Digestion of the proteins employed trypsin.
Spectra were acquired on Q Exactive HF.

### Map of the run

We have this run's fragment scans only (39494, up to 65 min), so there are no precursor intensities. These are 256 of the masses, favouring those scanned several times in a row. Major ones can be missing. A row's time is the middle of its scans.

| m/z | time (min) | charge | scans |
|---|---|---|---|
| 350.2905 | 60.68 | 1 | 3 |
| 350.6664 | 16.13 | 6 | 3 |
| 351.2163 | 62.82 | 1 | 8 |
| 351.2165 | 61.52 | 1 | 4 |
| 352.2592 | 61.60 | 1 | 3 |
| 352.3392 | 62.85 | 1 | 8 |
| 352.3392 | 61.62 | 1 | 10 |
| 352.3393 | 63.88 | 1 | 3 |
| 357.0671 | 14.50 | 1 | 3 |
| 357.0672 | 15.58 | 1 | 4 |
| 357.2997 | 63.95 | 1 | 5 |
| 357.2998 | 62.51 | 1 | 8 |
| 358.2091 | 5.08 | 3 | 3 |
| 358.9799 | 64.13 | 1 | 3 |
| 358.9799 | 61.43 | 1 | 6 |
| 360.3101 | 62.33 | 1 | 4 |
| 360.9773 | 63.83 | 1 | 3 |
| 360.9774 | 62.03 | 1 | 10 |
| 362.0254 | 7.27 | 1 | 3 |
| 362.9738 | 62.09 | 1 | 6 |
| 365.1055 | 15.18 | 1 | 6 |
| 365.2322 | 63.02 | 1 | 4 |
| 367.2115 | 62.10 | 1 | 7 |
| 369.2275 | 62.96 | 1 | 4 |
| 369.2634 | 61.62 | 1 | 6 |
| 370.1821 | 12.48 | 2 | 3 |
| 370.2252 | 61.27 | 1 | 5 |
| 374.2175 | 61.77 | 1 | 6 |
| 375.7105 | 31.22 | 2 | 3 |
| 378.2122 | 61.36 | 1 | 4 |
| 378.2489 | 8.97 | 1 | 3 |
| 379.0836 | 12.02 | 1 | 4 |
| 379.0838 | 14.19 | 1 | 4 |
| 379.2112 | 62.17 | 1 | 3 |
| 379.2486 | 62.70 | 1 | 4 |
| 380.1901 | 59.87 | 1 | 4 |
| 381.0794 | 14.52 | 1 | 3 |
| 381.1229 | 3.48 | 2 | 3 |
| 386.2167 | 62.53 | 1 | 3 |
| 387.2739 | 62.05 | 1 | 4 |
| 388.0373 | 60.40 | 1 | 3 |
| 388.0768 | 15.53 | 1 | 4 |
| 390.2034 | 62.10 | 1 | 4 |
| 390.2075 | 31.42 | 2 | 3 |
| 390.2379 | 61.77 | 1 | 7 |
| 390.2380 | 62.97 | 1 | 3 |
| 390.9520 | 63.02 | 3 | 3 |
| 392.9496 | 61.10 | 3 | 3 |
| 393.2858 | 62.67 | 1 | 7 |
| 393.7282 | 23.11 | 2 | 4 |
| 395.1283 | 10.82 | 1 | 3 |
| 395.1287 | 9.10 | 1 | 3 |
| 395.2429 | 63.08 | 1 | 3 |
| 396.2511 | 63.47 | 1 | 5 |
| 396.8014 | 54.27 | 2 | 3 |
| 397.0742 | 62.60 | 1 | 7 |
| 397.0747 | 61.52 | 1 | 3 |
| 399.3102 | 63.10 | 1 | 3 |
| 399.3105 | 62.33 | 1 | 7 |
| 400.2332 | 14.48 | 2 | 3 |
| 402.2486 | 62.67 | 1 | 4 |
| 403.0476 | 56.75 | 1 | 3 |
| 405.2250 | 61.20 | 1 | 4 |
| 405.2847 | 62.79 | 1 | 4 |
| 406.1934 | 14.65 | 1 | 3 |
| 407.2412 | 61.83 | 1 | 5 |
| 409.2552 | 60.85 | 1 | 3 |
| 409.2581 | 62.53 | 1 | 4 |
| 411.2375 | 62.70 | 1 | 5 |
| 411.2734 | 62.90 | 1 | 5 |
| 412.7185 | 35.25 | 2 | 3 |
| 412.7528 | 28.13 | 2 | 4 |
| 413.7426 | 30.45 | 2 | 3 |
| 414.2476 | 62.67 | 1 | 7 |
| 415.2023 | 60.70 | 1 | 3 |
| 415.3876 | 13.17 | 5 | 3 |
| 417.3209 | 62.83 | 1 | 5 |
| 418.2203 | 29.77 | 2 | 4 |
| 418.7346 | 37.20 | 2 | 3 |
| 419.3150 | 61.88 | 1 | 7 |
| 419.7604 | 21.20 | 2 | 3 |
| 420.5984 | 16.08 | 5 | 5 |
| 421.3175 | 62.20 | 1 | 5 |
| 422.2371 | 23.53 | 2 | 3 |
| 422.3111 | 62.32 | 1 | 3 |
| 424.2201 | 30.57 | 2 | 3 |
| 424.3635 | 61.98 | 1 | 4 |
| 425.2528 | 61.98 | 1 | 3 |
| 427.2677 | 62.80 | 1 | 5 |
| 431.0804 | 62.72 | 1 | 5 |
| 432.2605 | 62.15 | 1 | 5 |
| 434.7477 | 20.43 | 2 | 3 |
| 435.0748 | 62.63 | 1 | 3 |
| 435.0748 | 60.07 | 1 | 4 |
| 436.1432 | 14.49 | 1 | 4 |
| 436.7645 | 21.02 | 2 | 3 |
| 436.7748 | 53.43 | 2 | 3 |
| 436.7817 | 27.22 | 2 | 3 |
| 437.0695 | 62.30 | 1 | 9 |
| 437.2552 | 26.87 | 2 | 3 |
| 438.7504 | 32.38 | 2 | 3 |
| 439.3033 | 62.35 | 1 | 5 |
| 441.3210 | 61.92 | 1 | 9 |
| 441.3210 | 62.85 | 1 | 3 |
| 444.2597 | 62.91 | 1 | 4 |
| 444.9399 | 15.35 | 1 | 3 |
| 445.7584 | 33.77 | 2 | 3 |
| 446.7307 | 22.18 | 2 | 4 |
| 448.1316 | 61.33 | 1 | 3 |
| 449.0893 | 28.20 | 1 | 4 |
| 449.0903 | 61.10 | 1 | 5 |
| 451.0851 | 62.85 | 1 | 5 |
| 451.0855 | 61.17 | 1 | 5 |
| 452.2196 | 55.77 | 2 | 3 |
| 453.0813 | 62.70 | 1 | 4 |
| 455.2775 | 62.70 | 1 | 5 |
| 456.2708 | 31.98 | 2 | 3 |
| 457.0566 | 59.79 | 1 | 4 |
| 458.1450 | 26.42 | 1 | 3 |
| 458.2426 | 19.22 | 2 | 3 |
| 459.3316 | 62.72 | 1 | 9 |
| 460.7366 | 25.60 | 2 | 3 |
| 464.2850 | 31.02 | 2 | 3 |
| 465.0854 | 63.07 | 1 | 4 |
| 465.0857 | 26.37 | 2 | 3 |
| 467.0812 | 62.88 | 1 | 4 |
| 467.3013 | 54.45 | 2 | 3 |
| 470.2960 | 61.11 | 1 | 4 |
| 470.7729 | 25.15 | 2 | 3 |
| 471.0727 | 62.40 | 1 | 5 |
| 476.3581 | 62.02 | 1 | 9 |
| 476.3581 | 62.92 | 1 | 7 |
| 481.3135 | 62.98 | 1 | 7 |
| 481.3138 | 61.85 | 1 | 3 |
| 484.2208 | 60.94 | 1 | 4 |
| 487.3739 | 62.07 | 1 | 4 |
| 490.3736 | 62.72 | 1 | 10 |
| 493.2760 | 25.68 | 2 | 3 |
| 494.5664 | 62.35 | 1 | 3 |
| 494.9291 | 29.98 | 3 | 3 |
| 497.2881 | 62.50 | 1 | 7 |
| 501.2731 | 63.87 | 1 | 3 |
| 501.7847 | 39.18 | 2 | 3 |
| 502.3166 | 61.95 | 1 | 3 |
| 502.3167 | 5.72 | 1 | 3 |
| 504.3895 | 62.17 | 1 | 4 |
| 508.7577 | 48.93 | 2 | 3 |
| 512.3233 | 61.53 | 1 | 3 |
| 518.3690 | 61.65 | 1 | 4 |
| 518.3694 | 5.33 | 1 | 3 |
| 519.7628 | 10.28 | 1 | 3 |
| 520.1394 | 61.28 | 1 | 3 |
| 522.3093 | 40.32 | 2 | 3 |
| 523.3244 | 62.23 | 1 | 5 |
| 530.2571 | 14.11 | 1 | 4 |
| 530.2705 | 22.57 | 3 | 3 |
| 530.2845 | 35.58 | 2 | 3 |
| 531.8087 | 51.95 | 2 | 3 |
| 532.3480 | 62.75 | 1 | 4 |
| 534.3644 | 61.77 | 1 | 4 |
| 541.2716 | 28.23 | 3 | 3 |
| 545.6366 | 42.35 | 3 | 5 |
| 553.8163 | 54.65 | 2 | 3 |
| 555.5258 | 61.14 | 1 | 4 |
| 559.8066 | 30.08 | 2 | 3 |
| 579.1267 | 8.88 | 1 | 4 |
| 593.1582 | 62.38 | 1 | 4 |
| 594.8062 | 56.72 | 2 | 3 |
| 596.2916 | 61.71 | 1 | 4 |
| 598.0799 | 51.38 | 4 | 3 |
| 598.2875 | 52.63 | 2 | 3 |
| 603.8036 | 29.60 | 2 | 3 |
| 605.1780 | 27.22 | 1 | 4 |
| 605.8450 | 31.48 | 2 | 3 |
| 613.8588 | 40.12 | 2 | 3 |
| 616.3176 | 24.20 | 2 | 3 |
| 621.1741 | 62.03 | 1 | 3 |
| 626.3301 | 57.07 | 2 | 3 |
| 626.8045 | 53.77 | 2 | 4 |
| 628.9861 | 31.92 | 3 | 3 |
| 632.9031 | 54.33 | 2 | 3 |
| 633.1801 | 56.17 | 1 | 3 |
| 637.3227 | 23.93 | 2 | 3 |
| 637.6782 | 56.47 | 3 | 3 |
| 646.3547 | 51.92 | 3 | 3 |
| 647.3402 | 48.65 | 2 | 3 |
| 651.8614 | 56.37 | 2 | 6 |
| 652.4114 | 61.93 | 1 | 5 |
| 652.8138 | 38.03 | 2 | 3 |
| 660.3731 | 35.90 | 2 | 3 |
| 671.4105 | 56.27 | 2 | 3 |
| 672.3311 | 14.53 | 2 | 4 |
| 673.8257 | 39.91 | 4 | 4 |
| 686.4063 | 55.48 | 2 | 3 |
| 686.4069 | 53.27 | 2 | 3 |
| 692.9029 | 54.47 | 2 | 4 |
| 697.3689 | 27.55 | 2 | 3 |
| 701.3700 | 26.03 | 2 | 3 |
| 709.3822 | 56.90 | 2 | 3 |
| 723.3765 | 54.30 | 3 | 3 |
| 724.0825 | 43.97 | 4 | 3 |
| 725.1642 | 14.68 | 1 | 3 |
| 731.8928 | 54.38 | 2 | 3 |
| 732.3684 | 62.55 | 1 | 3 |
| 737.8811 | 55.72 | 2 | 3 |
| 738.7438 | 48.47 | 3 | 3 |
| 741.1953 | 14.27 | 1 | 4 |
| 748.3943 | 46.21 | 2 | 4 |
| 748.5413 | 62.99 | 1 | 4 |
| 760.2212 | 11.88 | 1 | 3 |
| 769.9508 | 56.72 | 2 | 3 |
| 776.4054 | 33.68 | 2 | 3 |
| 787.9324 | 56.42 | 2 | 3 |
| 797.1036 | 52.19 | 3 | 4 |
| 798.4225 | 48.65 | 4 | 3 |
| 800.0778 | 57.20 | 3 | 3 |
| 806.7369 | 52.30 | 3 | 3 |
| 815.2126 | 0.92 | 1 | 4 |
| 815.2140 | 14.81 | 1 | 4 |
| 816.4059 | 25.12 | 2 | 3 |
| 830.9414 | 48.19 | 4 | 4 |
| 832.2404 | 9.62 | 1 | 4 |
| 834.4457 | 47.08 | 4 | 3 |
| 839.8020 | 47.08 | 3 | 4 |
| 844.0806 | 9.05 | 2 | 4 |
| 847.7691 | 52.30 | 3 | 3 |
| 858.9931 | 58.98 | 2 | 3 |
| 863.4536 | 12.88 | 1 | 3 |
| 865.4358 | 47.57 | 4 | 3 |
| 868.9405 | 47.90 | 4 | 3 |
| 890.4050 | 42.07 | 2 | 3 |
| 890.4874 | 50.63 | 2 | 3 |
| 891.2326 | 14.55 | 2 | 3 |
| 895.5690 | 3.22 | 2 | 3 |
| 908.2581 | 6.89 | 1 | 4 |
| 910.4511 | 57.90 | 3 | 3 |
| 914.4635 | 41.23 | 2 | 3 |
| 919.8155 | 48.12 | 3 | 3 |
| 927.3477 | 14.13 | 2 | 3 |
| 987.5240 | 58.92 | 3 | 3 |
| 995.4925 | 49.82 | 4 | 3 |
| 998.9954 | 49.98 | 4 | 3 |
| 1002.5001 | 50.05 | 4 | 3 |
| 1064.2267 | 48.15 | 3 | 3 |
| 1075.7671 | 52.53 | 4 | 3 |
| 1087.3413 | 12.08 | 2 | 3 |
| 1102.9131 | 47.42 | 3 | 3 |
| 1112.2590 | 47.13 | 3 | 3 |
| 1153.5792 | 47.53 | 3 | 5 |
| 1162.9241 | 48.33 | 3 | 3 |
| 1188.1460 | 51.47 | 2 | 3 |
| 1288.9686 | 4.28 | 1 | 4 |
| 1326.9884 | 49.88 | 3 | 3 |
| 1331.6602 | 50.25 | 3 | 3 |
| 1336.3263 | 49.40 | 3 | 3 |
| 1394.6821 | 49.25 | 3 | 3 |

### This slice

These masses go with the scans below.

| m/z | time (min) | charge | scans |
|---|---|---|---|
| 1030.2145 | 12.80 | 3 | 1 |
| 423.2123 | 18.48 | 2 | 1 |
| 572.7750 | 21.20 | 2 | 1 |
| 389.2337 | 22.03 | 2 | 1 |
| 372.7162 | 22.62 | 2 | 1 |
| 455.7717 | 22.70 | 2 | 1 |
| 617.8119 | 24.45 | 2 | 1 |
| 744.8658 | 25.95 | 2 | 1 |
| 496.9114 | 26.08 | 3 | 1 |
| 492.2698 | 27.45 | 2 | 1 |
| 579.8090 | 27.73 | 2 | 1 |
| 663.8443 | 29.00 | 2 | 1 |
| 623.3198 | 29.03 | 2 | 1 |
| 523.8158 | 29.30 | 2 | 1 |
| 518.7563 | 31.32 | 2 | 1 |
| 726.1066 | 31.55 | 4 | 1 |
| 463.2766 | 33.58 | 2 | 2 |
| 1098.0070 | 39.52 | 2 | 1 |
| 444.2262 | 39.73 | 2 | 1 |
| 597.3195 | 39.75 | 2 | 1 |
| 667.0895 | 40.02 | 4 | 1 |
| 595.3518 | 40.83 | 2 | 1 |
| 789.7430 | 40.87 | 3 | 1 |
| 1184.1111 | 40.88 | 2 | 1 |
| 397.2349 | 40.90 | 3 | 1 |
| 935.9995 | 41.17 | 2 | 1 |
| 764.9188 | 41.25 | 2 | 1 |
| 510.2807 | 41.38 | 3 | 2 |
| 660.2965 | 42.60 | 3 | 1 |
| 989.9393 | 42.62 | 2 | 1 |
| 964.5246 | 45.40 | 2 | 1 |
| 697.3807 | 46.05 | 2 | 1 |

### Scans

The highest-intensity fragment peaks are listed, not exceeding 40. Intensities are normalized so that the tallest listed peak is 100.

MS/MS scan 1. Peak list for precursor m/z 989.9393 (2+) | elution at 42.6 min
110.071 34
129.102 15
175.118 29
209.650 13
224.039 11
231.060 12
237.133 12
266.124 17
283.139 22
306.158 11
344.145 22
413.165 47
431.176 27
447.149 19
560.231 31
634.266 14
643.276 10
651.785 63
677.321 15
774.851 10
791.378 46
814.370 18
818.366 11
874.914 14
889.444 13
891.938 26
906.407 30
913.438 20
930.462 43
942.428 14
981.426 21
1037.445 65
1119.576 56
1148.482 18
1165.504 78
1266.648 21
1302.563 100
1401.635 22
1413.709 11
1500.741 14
Fragment annotation: [(175.118, "y1"), (306.158, "y2"), (791.378, "y7"), (906.407, "y8"), (1037.445, "y9"), (1165.504, "y10"), (1401.635, "y12"), (774.851, "y13(2+)"), (818.366, "y14(2+)"), (874.914, "y15(2+)"), (231.060, "b2"), (344.145, "b3"), (431.176, "b4"), (814.370, "b7"), (942.428, "b8"), (1148.482, "y10-NH3"), (643.276, "y11-NH3(2+)"), (413.165, "b4-H2O"), (560.231, "b5-H2O"), (981.426, "precursor-NH3(2+)"), (237.133, "int VH"), (266.124, "int HQ"), (110.071, "Imm-H")]
Interpretation: DDLSFVHQMDNNASVMR
Estimated probability: 0.99
Also possible: nothing close

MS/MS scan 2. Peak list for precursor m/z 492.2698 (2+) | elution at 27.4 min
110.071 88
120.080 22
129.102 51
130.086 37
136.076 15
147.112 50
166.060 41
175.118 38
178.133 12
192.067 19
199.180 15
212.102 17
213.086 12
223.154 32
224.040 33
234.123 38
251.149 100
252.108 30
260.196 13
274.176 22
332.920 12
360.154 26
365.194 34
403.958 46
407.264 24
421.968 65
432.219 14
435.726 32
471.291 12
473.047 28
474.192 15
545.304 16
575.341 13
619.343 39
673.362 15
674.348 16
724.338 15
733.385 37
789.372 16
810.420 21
Fragment annotation: [(147.112, "y1"), (260.196, "y2"), (407.264, "y3"), (619.343, "y5"), (733.385, "y6"), (435.726, "y7(2+)"), (251.149, "b2"), (365.194, "b3"), (724.338, "b6"), (129.102, "y1-H2O"), (130.086, "y1-NH3"), (223.154, "a2"), (212.102, "int NP"), (213.086, "int PD"), (252.108, "int HN"), (360.154, "int PDF"), (110.071, "Imm-H"), (120.080, "Imm-F")]
Interpretation: LHNPDFLK
Estimated probability: 0.65
Also possible: LHNPDFIK (prob. 0.30)
Leucine and isoleucine cannot be told apart here.
Probable co-eluting peptide: AHRPIIDELQER [z=3] - y1 175.118, y3 432.219, y4 545.304, b5 575.341, y5 674.348, y6 789.372

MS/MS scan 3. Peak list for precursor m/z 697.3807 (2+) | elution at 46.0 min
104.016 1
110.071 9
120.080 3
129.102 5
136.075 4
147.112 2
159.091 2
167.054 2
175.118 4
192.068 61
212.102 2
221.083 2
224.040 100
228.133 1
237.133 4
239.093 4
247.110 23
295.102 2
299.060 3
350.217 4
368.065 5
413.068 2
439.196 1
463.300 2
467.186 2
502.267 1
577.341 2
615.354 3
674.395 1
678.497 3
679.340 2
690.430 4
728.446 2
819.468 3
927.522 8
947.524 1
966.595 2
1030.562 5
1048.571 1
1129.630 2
Fragment annotation: [(247.110, "y2"), (237.133, "b2"), (350.217, "b3"), (463.300, "b4"), (577.341, "b5"), (690.430, "b6"), (819.468, "b7"), (947.524, "b8"), (1048.571, "b9"), (1030.562, "b9-H2O"), (1129.630, "b10-H2O"), (110.071, "Imm-H")]
Interpretation: VHIINLEQTVPM
Estimated probability: 0.99
Also possible: nothing close

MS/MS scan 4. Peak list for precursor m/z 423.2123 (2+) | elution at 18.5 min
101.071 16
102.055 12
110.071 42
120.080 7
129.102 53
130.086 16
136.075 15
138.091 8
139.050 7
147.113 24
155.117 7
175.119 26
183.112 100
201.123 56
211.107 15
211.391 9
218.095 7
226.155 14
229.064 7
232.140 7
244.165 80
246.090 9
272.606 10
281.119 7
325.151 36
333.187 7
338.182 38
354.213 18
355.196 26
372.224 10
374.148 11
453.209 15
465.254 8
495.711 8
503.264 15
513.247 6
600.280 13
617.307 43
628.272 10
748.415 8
Fragment annotation: [(147.113, "y1"), (244.165, "y2"), (372.224, "y3"), (503.264, "y4"), (617.307, "y5"), (129.102, "y1-H2O"), (130.086, "y1-NH3"), (226.155, "y2-H2O"), (354.213, "y3-H2O"), (355.196, "y3-NH3"), (600.280, "y5-NH3"), (211.107, "b2-H2O"), (325.151, "b3-H2O"), (102.055, "a1"), (201.123, "a2"), (218.095, "int NM-CO"), (246.090, "int NM"), (374.148, "int NMQ"), (101.071, "Imm-Q")]
Interpretation: EVNMQPK
Estimated probability: 0.99
Also possible: nothing close

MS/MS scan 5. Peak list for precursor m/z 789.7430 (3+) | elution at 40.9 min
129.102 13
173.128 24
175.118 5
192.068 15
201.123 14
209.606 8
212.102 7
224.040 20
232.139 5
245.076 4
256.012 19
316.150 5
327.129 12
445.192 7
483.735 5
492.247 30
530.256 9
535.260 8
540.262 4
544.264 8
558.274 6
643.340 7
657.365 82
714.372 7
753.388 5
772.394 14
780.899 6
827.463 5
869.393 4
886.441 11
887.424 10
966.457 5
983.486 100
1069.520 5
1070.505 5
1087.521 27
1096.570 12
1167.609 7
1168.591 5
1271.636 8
Fragment annotation: [(175.118, "y1"), (232.139, "y2"), (657.365, "y6"), (772.394, "y7"), (886.441, "y8"), (983.486, "y9"), (492.247, "y9(2+)"), (1096.570, "y10"), (1167.609, "y11"), (201.123, "b2"), (316.150, "b3"), (445.192, "b4"), (558.274, "b5"), (1087.521, "b10"), (544.264, "b10(2+)"), (1271.636, "b12"), (966.457, "y9-NH3"), (483.735, "y9-NH3(2+)"), (540.262, "b5-H2O"), (1069.520, "b10-H2O"), (1070.505, "b10-NH3"), (535.260, "b10-H2O(2+)"), (173.128, "a2"), (212.102, "int PN"), (245.076, "int DE"), (327.129, "int PND")]
Interpretation: SLDELKEGSQIALPNDPTNLGR
Estimated probability: 0.99
Also possible: nothing close

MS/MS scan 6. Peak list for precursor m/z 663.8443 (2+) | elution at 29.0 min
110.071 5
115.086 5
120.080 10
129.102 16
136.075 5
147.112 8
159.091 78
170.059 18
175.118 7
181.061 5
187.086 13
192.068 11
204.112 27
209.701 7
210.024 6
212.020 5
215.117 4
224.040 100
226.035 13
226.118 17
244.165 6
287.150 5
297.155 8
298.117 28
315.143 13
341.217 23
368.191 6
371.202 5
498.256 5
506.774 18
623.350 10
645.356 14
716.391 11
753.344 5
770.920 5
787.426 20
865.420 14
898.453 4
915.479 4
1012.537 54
Fragment annotation: [(147.112, "y1"), (645.356, "y6"), (716.391, "y7"), (787.426, "y8"), (915.479, "y9"), (1012.537, "y10"), (506.774, "y10(2+)"), (315.143, "b2"), (129.102, "y1-H2O"), (898.453, "y9-NH3"), (498.256, "y10-NH3(2+)"), (298.117, "b2-NH3"), (287.150, "a2"), (226.118, "int QP"), (297.155, "int PQA"), (368.191, "int PQAA"), (159.091, "Imm-W")]
Interpretation: WQPQAAGAEQLK
Estimated probability: 0.99
Also possible: nothing close

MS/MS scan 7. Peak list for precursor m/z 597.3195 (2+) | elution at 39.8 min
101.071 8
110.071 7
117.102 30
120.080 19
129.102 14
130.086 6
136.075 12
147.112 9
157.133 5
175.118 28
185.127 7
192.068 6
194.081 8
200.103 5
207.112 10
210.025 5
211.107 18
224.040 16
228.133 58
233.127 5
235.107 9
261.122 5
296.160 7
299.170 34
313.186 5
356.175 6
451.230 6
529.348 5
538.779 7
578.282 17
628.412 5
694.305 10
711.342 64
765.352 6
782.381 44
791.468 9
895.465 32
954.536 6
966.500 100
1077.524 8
Fragment annotation: [(175.118, "y1"), (451.230, "y3"), (711.342, "y5"), (356.175, "y5(2+)"), (782.381, "y6"), (895.465, "y7"), (966.500, "y8"), (228.133, "b2"), (299.170, "b3"), (765.352, "y6-NH3"), (1077.524, "y9-NH3"), (538.779, "y9-H2O(2+)"), (211.107, "b2-NH3"), (157.133, "int AL-CO"), (185.127, "int AL"), (200.103, "int QA"), (233.127, "int PY-CO"), (261.122, "int PY"), (313.186, "int QAL"), (101.071, "Imm-Q"), (120.080, "Imm-F"), (136.075, "Imm-Y")]
Interpretation: VQALAPYFER
Estimated probability: 0.99
Also possible: nothing close

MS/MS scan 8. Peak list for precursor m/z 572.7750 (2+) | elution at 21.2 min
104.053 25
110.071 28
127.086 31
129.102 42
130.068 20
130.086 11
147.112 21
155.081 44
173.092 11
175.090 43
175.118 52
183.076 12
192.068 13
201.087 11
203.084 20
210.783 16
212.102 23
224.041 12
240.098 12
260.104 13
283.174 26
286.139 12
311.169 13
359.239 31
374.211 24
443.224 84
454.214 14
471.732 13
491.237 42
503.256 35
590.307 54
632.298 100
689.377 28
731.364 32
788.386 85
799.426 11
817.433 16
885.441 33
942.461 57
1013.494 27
Fragment annotation: [(175.118, "y1"), (374.211, "y3"), (503.256, "y4"), (632.298, "y5"), (731.364, "y6"), (788.386, "y7"), (885.441, "y8"), (443.224, "y8(2+)"), (942.461, "y9"), (471.732, "y9(2+)"), (1013.494, "y10"), (203.084, "b2"), (260.104, "b3"), (175.090, "a2"), (127.086, "int GP-CO"), (155.081, "int GP"), (173.092, "int EA-CO"), (183.076, "int EA-H2O"), (201.087, "int EA"), (212.102, "int GPG"), (286.139, "int GVE"), (311.169, "int GPGV"), (104.053, "Imm-M")]
Interpretation: MAGPGVEEAQR
Estimated probability: 0.99
Also possible: nothing close

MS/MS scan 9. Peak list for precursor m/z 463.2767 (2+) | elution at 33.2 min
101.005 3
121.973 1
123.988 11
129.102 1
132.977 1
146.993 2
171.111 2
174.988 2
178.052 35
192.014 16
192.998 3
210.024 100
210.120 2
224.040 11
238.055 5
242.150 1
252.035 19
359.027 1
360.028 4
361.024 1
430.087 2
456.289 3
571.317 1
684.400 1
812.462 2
Fragment annotation: [(456.289, "y4"), (571.317, "y5"), (684.400, "y6"), (812.462, "y8"), (171.111, "b2"), (242.150, "b3")]
Interpretation: IGALDAPLR
Estimated probability: 0.90
Also possible: nothing close

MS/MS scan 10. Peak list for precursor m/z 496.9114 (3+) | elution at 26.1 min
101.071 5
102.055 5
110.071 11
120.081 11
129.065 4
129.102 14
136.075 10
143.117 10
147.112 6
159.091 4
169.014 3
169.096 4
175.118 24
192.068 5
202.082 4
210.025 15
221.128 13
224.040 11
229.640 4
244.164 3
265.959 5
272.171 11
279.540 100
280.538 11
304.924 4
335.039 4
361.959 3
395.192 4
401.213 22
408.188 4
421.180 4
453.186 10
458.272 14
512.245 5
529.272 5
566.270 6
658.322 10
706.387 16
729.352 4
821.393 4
Fragment annotation: [(175.118, "y1"), (401.213, "y3"), (529.272, "y4"), (729.352, "y6"), (453.186, "b3"), (566.270, "b4"), (512.245, "y4-NH3"), (395.192, "int PPAE"), (101.071, "Imm-Q"), (102.055, "Imm-E"), (110.071, "Imm-H"), (159.091, "Imm-W")]
Interpretation: WEHLPPAEQPER
Estimated probability: 0.99
Also possible: nothing close

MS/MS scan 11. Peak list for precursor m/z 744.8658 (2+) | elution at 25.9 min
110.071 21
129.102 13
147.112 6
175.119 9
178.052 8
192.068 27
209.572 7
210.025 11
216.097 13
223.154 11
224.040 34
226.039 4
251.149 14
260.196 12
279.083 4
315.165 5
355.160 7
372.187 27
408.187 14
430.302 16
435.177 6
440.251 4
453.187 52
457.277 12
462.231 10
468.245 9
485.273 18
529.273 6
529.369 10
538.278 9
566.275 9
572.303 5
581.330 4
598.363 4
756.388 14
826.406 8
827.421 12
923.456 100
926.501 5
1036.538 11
The same neutral mass as scan 10, in a different charge state and at about the same time. Recurring here: scan 10's b3, b4, y1 and y4.
Fragment annotation: [(175.119, "y1"), (529.273, "y4"), (826.406, "y7"), (923.456, "y8"), (462.231, "y8(2+)"), (1036.538, "y9"), (453.187, "b3"), (566.275, "b4"), (435.177, "b3-H2O"), (538.278, "a4"), (223.154, "int HL-CO"), (251.149, "int HL"), (355.160, "int EQP"), (110.071, "Imm-H")]
Interpretation: WEHLPPAEQPER
Estimated probability: 0.90
Also possible: nothing close

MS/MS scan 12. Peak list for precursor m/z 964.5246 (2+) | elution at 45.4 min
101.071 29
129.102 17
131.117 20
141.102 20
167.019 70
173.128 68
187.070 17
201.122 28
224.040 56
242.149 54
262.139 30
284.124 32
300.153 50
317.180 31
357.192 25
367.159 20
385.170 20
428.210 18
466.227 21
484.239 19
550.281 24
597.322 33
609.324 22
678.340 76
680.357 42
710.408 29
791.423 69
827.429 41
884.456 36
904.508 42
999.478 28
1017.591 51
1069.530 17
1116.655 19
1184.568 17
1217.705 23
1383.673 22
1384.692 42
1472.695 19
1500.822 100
Fragment annotation: [(550.281, "y6"), (678.340, "y8"), (791.423, "y9"), (904.508, "y10"), (1017.591, "y11"), (1116.655, "y12"), (1217.705, "y13"), (1500.822, "y16"), (187.070, "b2"), (300.153, "b3"), (428.210, "b4"), (129.102, "y1-H2O"), (242.149, "int IGA"), (284.124, "int PGE"), (385.170, "int PGET"), (484.239, "int PGETV"), (597.322, "int PGETVL"), (101.071, "Imm-Q")]
Interpretation: ADLQPGETVLIIGATGTSGK
Estimated probability: 0.99
Also possible: nothing close

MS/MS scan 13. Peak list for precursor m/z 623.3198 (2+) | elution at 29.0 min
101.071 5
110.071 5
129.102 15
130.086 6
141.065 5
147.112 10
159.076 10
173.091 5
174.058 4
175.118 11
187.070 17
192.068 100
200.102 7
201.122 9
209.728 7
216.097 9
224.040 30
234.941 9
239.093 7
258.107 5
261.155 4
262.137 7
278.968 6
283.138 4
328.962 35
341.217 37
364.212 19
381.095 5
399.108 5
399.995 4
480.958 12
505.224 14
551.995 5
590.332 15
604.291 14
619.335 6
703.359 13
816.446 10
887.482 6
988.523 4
Fragment annotation: [(147.112, "y1"), (262.137, "y2"), (505.224, "y5"), (604.291, "y6"), (703.359, "y7"), (816.446, "y8"), (887.482, "y9"), (988.523, "y10"), (187.070, "b2"), (258.107, "b3"), (129.102, "y1-H2O"), (130.086, "y1-NH3"), (159.076, "a2")]
Interpretation: GEATALVVGADDK
Estimated probability: 0.99
Also possible: nothing close

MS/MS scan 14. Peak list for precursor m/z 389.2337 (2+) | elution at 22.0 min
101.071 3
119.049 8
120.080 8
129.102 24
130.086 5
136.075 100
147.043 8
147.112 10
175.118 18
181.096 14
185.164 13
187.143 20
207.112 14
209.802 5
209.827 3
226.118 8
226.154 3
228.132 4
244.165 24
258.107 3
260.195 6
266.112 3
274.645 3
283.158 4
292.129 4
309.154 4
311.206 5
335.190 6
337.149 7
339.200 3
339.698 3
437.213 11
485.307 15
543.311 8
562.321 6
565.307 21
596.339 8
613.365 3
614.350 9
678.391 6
Fragment annotation: [(147.112, "y1"), (335.190, "y3"), (562.321, "y5"), (543.311, "b5"), (129.102, "y1-H2O"), (130.086, "y1-NH3"), (187.143, "a2")]
Interpretation: TLNITSK at M+1
Estimated probability: 0.60
Also possible: nothing close

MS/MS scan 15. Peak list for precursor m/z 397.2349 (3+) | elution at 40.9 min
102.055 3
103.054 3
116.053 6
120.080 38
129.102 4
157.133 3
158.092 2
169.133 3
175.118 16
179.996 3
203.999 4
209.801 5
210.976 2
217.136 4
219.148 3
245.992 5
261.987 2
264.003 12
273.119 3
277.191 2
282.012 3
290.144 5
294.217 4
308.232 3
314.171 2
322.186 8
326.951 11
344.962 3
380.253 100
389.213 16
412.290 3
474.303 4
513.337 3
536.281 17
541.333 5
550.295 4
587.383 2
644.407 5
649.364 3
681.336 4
Fragment annotation: [(175.118, "y1"), (290.144, "y2"), (389.213, "y3"), (536.281, "y4"), (649.364, "y5"), (412.290, "b4"), (541.333, "b5"), (158.092, "y1-NH3"), (273.119, "y2-NH3"), (513.337, "a5"), (314.171, "int ALE"), (102.055, "Imm-E"), (120.080, "Imm-F")]
Interpretation: KVALELFVDR
Estimated probability: 0.99
Also possible: nothing close

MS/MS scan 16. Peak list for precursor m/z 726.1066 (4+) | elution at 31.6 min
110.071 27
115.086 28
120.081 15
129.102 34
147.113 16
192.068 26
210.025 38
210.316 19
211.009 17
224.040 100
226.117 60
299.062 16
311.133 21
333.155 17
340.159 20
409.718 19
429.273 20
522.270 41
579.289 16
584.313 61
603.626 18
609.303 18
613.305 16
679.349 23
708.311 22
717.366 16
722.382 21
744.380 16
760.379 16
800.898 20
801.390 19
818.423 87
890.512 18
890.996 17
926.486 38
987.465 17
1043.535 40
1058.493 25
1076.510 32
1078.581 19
Fragment annotation: [(584.313, "y5"), (818.423, "y7"), (409.718, "y7(2+)"), (1043.535, "y9"), (522.270, "y9(2+)"), (579.289, "y10(2+)"), (679.349, "y12(2+)"), (800.898, "y14(2+)"), (609.303, "y16(3+)"), (613.305, "b5"), (760.379, "b6"), (1076.510, "b10"), (801.390, "y7-NH3"), (987.465, "b9-H2O"), (1058.493, "b10-H2O"), (226.117, "int PQ"), (340.159, "int PQN"), (110.071, "Imm-H"), (120.081, "Imm-F")]
Interpretation: LTFNHFGSTAPQNESLNPQPHPTNPR
Estimated probability: 0.90
Also possible: nothing close

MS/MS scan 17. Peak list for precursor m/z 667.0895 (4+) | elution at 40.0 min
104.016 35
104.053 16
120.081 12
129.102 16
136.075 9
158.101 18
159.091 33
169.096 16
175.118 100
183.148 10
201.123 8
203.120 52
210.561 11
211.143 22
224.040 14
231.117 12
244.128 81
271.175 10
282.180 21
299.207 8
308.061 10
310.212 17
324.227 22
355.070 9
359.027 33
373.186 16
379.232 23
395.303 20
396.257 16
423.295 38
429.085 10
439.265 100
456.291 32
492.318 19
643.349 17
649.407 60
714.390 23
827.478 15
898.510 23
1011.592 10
Fragment annotation: [(175.118, "y1"), (643.349, "y5"), (714.390, "y6"), (827.478, "y7"), (898.510, "y8"), (1011.592, "y9"), (231.117, "b2"), (203.120, "a2"), (104.053, "Imm-M")]
Interpretation: MVEEEQQRPDPDSLLALANEKPR
Estimated probability: 0.90
Also possible: nothing close

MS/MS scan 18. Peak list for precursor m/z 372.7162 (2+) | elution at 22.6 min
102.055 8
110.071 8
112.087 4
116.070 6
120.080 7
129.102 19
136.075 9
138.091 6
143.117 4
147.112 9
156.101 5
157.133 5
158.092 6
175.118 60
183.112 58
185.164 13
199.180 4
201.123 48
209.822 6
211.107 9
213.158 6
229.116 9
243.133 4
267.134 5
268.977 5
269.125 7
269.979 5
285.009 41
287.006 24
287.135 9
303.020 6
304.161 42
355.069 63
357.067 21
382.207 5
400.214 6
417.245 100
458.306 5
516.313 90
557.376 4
Fragment annotation: [(147.112, "y1"), (417.245, "y5"), (516.313, "y6"), (229.116, "b2"), (129.102, "y1-H2O"), (400.214, "y5-NH3"), (211.107, "b2-H2O"), (201.123, "a2")]
Interpretation: IDVAAAGK
Estimated probability: 0.75
Also possible: nothing close

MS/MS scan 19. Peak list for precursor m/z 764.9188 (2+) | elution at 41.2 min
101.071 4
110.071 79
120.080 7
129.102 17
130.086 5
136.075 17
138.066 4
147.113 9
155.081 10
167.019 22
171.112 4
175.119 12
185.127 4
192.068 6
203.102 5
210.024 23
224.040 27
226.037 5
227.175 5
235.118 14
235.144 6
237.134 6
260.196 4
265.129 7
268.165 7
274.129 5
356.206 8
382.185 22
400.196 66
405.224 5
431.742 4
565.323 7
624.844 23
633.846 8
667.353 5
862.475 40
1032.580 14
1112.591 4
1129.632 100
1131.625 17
Fragment annotation: [(175.119, "y1"), (862.475, "y8"), (431.742, "y8(2+)"), (1032.580, "y10"), (1129.632, "y11"), (565.323, "y11(2+)"), (633.846, "y12(2+)"), (400.196, "b3"), (667.353, "b6"), (624.844, "y12-H2O(2+)"), (382.185, "b3-H2O"), (235.144, "a2"), (155.081, "int PG"), (171.112, "int GL"), (235.118, "int HP"), (237.134, "int VH"), (268.165, "int PGL"), (405.224, "int HPGL"), (110.071, "Imm-H"), (120.080, "Imm-F"), (136.075, "Imm-Y")]
Interpretation: YVHPGLPGSLVSFR
Estimated probability: 0.90
Also possible: nothing close

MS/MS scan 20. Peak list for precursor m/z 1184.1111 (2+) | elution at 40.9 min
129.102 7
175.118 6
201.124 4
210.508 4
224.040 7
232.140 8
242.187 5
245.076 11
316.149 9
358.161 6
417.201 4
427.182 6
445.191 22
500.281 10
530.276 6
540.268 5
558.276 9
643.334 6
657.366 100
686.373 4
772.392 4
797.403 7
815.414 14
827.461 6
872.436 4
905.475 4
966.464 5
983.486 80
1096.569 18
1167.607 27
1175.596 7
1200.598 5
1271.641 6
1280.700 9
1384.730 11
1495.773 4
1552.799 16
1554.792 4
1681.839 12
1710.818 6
The same neutral mass as scan 5, at another charge and at about the same time. Recurring here: that scan's b12, y1, y2, y6, y7, y9, y10 and y11.
Fragment annotation: [(175.118, "y1"), (232.140, "y2"), (657.366, "y6"), (772.392, "y7"), (983.486, "y9"), (1096.569, "y10"), (1167.607, "y11"), (1280.700, "y12"), (1495.773, "y14"), (1552.799, "y15"), (1681.839, "y16"), (905.475, "y17(2+)"), (201.124, "b2"), (316.149, "b3"), (445.191, "b4"), (558.276, "b5"), (686.373, "b6"), (815.414, "b7"), (872.436, "b8"), (1200.598, "b11"), (1271.641, "b12"), (1384.730, "b13"), (966.464, "y9-NH3"), (427.182, "b4-H2O"), (540.268, "b5-H2O"), (797.403, "b7-H2O"), (1175.596, "precursor-NH3(2+)"), (242.187, "int LK"), (245.076, "int DE"), (358.161, "int LDE")]
Interpretation: SLDELKEGSQIALPNDPTNLGR
Estimated probability: 0.99
Also possible: nothing close

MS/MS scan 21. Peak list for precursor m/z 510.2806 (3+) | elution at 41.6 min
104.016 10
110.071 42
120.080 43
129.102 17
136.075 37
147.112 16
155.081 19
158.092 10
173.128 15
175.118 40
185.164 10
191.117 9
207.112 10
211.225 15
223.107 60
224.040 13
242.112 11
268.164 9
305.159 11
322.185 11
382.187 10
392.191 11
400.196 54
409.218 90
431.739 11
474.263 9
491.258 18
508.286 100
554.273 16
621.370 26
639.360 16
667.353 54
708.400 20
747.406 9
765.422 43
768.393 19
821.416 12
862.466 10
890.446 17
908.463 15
Same neutral mass as scan 19, at another charge and at about the same time. Recurring here: that scan's b3, b6, y1, y8 and y8(2+).
Fragment annotation: [(175.118, "y1"), (322.185, "y2"), (409.218, "y3"), (508.286, "y4"), (621.370, "y5"), (708.400, "y6"), (765.422, "y7"), (862.466, "y8"), (431.739, "y8(2+)"), (400.196, "b3"), (554.273, "b5"), (667.353, "b6"), (908.463, "b9"), (158.092, "y1-NH3"), (305.159, "y2-NH3"), (392.191, "y3-NH3"), (491.258, "y4-NH3"), (747.406, "y7-H2O"), (382.187, "b3-H2O"), (890.446, "b9-H2O"), (639.360, "a6"), (155.081, "int PG"), (242.112, "int PGS"), (268.164, "int PGL"), (110.071, "Imm-H"), (120.080, "Imm-F"), (136.075, "Imm-Y")]
Interpretation: YVHPGLPGSLVSFR
Estimated probability: 0.99
Also possible: nothing close

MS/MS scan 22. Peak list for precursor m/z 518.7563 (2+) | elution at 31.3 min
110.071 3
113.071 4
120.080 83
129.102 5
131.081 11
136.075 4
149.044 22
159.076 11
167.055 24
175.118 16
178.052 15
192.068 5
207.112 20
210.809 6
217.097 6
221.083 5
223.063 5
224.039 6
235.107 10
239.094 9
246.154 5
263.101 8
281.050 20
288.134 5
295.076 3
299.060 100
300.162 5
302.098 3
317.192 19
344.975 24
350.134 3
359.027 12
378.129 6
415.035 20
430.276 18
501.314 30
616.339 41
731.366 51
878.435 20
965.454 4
Fragment annotation: [(175.118, "y1"), (246.154, "y2"), (317.192, "y3"), (430.276, "y4"), (501.314, "y5"), (616.339, "y6"), (731.366, "y7"), (878.435, "y8"), (159.076, "b2"), (300.162, "y3-NH3"), (288.134, "b3-H2O"), (131.081, "a2"), (207.112, "int SF-CO"), (217.097, "int SF-H2O"), (235.107, "int SF"), (263.101, "int FD"), (302.098, "int DDA"), (350.134, "int SFD"), (378.129, "int FDD"), (120.080, "Imm-F")]
Interpretation: ASFDDAIAAR
Estimated probability: 0.99
Also possible: nothing close

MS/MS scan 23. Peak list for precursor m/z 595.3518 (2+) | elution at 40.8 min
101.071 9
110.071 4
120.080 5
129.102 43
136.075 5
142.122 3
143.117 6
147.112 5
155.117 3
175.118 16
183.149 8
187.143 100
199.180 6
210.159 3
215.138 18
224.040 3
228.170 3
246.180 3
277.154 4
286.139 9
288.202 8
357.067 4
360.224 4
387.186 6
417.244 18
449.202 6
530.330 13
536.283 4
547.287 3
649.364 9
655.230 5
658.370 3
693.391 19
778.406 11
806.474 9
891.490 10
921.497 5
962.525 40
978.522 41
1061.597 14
Same neutral mass as scan 15, in a different charge state and at about the same time. Recurring here: that scan's y1, y4 and y5.
Fragment annotation: [(175.118, "y1"), (536.283, "y4"), (649.364, "y5"), (778.406, "y6"), (891.490, "y7"), (962.525, "y8"), (1061.597, "y9"), (228.170, "b2"), (210.159, "b2-H2O"), (360.224, "int LFV"), (120.080, "Imm-F")]
Interpretation: KVALELFVDR
Estimated probability: 0.99
Also possible: nothing close

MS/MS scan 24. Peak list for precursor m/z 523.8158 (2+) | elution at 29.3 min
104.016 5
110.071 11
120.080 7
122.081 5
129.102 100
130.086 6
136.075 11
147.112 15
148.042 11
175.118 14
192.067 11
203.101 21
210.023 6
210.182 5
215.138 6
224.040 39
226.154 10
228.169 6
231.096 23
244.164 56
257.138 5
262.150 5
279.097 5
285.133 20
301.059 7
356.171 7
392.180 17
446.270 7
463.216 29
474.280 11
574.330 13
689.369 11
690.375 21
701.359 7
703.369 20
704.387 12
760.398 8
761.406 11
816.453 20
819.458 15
Fragment annotation: [(147.112, "y1"), (244.164, "y2"), (819.458, "y7"), (474.280, "y8(2+)"), (228.169, "b2"), (690.375, "b6"), (129.102, "y1-H2O"), (130.086, "y1-NH3"), (226.154, "y2-H2O"), (392.180, "int DYI"), (463.216, "int DYIA"), (136.075, "Imm-Y")]
Interpretation: VKDYIAIPK
Estimated probability: 0.99
Also possible: nothing close

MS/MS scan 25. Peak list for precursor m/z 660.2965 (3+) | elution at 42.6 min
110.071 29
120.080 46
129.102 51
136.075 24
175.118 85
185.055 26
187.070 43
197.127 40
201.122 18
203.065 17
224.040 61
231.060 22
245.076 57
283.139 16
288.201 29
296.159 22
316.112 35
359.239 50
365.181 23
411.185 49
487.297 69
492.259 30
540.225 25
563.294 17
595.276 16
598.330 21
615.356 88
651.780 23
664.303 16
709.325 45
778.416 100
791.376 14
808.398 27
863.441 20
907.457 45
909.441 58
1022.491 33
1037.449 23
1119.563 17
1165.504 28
The same neutral mass as scan 1, at another charge and at about the same time. Recurring here: that scan's b2, y1, y7, y9 and y10.
Fragment annotation: [(175.118, "y1"), (492.259, "y4"), (563.294, "y5"), (791.376, "y7"), (1037.449, "y9"), (1165.504, "y10"), (231.060, "b2"), (203.065, "a2"), (110.071, "Imm-H"), (120.080, "Imm-F")]
Interpretation: DDLSFVHQMDNNASVMR
Estimated probability: 0.99
Also possible: nothing close

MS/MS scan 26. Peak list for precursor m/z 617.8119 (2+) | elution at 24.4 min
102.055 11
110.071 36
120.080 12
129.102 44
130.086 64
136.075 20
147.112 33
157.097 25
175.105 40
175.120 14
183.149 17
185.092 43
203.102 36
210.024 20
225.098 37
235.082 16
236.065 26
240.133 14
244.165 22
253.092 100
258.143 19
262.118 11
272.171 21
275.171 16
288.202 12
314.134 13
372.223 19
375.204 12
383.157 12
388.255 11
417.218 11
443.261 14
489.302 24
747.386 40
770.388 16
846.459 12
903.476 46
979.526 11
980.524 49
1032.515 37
Fragment annotation: [(147.112, "y1"), (275.171, "y2"), (388.255, "y3"), (489.302, "y4"), (747.386, "y6"), (846.459, "y7"), (903.476, "y8"), (1032.515, "y9"), (203.102, "b2"), (129.102, "y1-H2O"), (130.086, "y1-NH3"), (258.143, "y2-NH3"), (185.092, "b2-H2O"), (314.134, "b3-H2O"), (175.105, "a2"), (157.097, "int GV"), (102.055, "Imm-E")]
Interpretation: TTEGVEETLQK
Estimated probability: 0.99
Also possible: nothing close

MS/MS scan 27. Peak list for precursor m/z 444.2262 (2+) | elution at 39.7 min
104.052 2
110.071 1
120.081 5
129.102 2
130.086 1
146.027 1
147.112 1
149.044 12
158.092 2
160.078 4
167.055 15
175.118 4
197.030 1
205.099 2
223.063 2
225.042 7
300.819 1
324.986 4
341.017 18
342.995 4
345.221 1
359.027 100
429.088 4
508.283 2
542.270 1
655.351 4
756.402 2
Fragment annotation: [(345.221, "y3"), (508.283, "y4"), (655.351, "y5"), (756.402, "y6"), (205.099, "a2"), (104.052, "Imm-M"), (120.081, "Imm-F")]
Interpretation: MTFYGRL
Estimated probability: 0.85
Also possible: nothing close

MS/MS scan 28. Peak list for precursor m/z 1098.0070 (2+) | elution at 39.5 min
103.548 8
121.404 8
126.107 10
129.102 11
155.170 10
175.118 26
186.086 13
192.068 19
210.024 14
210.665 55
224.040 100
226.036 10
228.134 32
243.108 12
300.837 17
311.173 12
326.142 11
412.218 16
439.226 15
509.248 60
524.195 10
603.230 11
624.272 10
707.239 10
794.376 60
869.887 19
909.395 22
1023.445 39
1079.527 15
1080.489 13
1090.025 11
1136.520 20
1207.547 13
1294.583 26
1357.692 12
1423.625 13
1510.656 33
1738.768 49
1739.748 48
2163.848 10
Fragment annotation: [(175.118, "y1"), (509.248, "y4"), (624.272, "y5"), (794.376, "y7"), (909.395, "y8"), (1023.445, "y9"), (1136.520, "y10"), (1207.547, "y11"), (1294.583, "y12"), (1423.625, "y13"), (1510.656, "y14"), (1738.768, "y16"), (869.887, "y16(2+)"), (228.134, "b2"), (439.226, "b5-H2O"), (186.086, "int NA"), (243.108, "int NAG")]
Interpretation: LNAGTPMSESAINDGLDGNYR
Estimated probability: 0.99
Also possible: nothing close

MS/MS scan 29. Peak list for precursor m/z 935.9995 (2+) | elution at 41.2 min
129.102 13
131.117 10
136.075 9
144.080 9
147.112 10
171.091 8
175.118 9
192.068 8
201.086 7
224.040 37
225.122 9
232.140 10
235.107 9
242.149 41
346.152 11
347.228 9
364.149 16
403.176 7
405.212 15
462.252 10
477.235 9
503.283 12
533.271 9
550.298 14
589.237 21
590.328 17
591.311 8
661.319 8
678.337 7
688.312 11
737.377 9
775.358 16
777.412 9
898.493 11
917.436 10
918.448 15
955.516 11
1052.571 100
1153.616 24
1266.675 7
Fragment annotation: [(147.112, "y1"), (503.283, "y5"), (898.493, "y9"), (955.516, "y10"), (1052.571, "y11"), (1153.616, "y12"), (242.149, "b2"), (405.212, "b3"), (129.102, "y1-H2O"), (225.122, "b2-NH3"), (201.086, "int AE"), (235.107, "int YA"), (364.149, "int YAE"), (477.235, "int YAEL"), (550.298, "int PGPANI"), (136.075, "Imm-Y")]
Interpretation: LQYAELTPGPANIGAVEK
Estimated probability: 0.90
Also possible: nothing close

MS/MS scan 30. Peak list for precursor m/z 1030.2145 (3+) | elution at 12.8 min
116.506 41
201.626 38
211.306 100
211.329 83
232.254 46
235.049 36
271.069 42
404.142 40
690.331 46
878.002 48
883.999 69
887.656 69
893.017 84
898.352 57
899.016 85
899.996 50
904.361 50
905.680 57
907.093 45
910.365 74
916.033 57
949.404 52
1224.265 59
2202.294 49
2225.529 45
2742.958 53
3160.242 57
Fragment annotation: none
Interpretation: no confident match

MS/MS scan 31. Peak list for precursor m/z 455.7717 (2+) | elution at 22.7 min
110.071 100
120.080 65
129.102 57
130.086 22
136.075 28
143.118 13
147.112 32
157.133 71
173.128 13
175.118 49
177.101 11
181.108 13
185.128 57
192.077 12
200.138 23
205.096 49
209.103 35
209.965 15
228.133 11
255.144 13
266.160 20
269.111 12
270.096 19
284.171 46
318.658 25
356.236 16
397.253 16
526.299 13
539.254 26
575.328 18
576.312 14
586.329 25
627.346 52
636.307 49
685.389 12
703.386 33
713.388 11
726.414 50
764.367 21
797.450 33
Fragment annotation: [(147.112, "y1"), (284.171, "y2"), (397.253, "y3"), (526.299, "y4"), (627.346, "y5"), (726.414, "y6"), (797.450, "y7"), (185.128, "b2"), (129.102, "y1-H2O"), (130.086, "y1-NH3"), (266.160, "y2-H2O"), (157.133, "a2"), (110.071, "Imm-H")]
Interpretation: LAVTELHK
Estimated probability: 0.99
Also possible: nothing close

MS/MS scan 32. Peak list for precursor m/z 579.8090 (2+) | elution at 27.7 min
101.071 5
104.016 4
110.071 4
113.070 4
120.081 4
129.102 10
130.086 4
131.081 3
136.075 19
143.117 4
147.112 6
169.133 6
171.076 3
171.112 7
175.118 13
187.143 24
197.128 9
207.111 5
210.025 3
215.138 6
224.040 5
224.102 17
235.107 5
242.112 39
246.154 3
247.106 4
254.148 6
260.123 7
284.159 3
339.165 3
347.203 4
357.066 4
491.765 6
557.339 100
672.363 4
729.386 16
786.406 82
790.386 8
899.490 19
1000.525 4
Fragment annotation: [(175.118, "y1"), (246.154, "y2"), (347.203, "y3"), (557.339, "y5"), (672.363, "y6"), (729.386, "y7"), (786.406, "y8"), (899.490, "y9"), (260.123, "b3"), (491.765, "y10-H2O(2+)"), (242.112, "b3-H2O"), (131.081, "a2"), (143.117, "int LG-CO"), (171.112, "int LG"), (187.143, "int TL-CO"), (197.128, "int TL-H2O"), (215.138, "int TL")]
Interpretation: ASTLGGDPITAR
Estimated probability: 0.99
Also possible: nothing close

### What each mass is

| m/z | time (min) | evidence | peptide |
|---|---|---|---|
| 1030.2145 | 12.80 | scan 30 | unknown |
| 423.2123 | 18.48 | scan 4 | EVNMQPK |
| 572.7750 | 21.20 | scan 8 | MAGPGVEEAQR |
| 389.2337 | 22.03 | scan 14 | TLNITSK at M+1 (uncertain) |
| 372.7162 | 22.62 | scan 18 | IDVAAAGK (uncertain) |
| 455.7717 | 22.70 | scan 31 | LAVTELHK |
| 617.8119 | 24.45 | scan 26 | TTEGVEETLQK |
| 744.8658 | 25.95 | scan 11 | WEHLPPAEQPER |
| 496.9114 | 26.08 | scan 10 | WEHLPPAEQPER |
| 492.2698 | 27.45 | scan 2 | LHNPDFLK (I or L uncertain) |
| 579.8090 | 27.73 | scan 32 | ASTLGGDPITAR |
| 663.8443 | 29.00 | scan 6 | WQPQAAGAEQLK |
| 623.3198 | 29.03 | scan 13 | GEATALVVGADDK |
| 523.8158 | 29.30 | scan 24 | VKDYIAIPK |
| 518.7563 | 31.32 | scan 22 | ASFDDAIAAR |
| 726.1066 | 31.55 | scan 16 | LTFNHFGSTAPQNESLNPQPHPTNPR |
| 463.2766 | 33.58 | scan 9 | IGALDAPLR |
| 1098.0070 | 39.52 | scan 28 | LNAGTPMSESAINDGLDGNYR |
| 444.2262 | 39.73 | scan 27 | MTFYGRL |
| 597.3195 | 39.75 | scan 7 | VQALAPYFER |
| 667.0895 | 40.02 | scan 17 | MVEEEQQRPDPDSLLALANEKPR |
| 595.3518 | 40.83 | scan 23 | KVALELFVDR |
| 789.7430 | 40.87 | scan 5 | SLDELKEGSQIALPNDPTNLGR |
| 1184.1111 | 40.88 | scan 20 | SLDELKEGSQIALPNDPTNLGR |
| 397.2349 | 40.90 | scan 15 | KVALELFVDR |
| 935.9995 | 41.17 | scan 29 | LQYAELTPGPANIGAVEK |
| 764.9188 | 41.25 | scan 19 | YVHPGLPGSLVSFR |
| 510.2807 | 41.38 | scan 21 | YVHPGLPGSLVSFR |
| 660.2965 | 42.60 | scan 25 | DDLSFVHQMDNNASVMR |
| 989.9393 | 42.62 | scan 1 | DDLSFVHQMDNNASVMR |
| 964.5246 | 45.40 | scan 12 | ADLQPGETVLIIGATGTSGK |
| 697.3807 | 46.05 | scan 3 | VHIINLEQTVPM |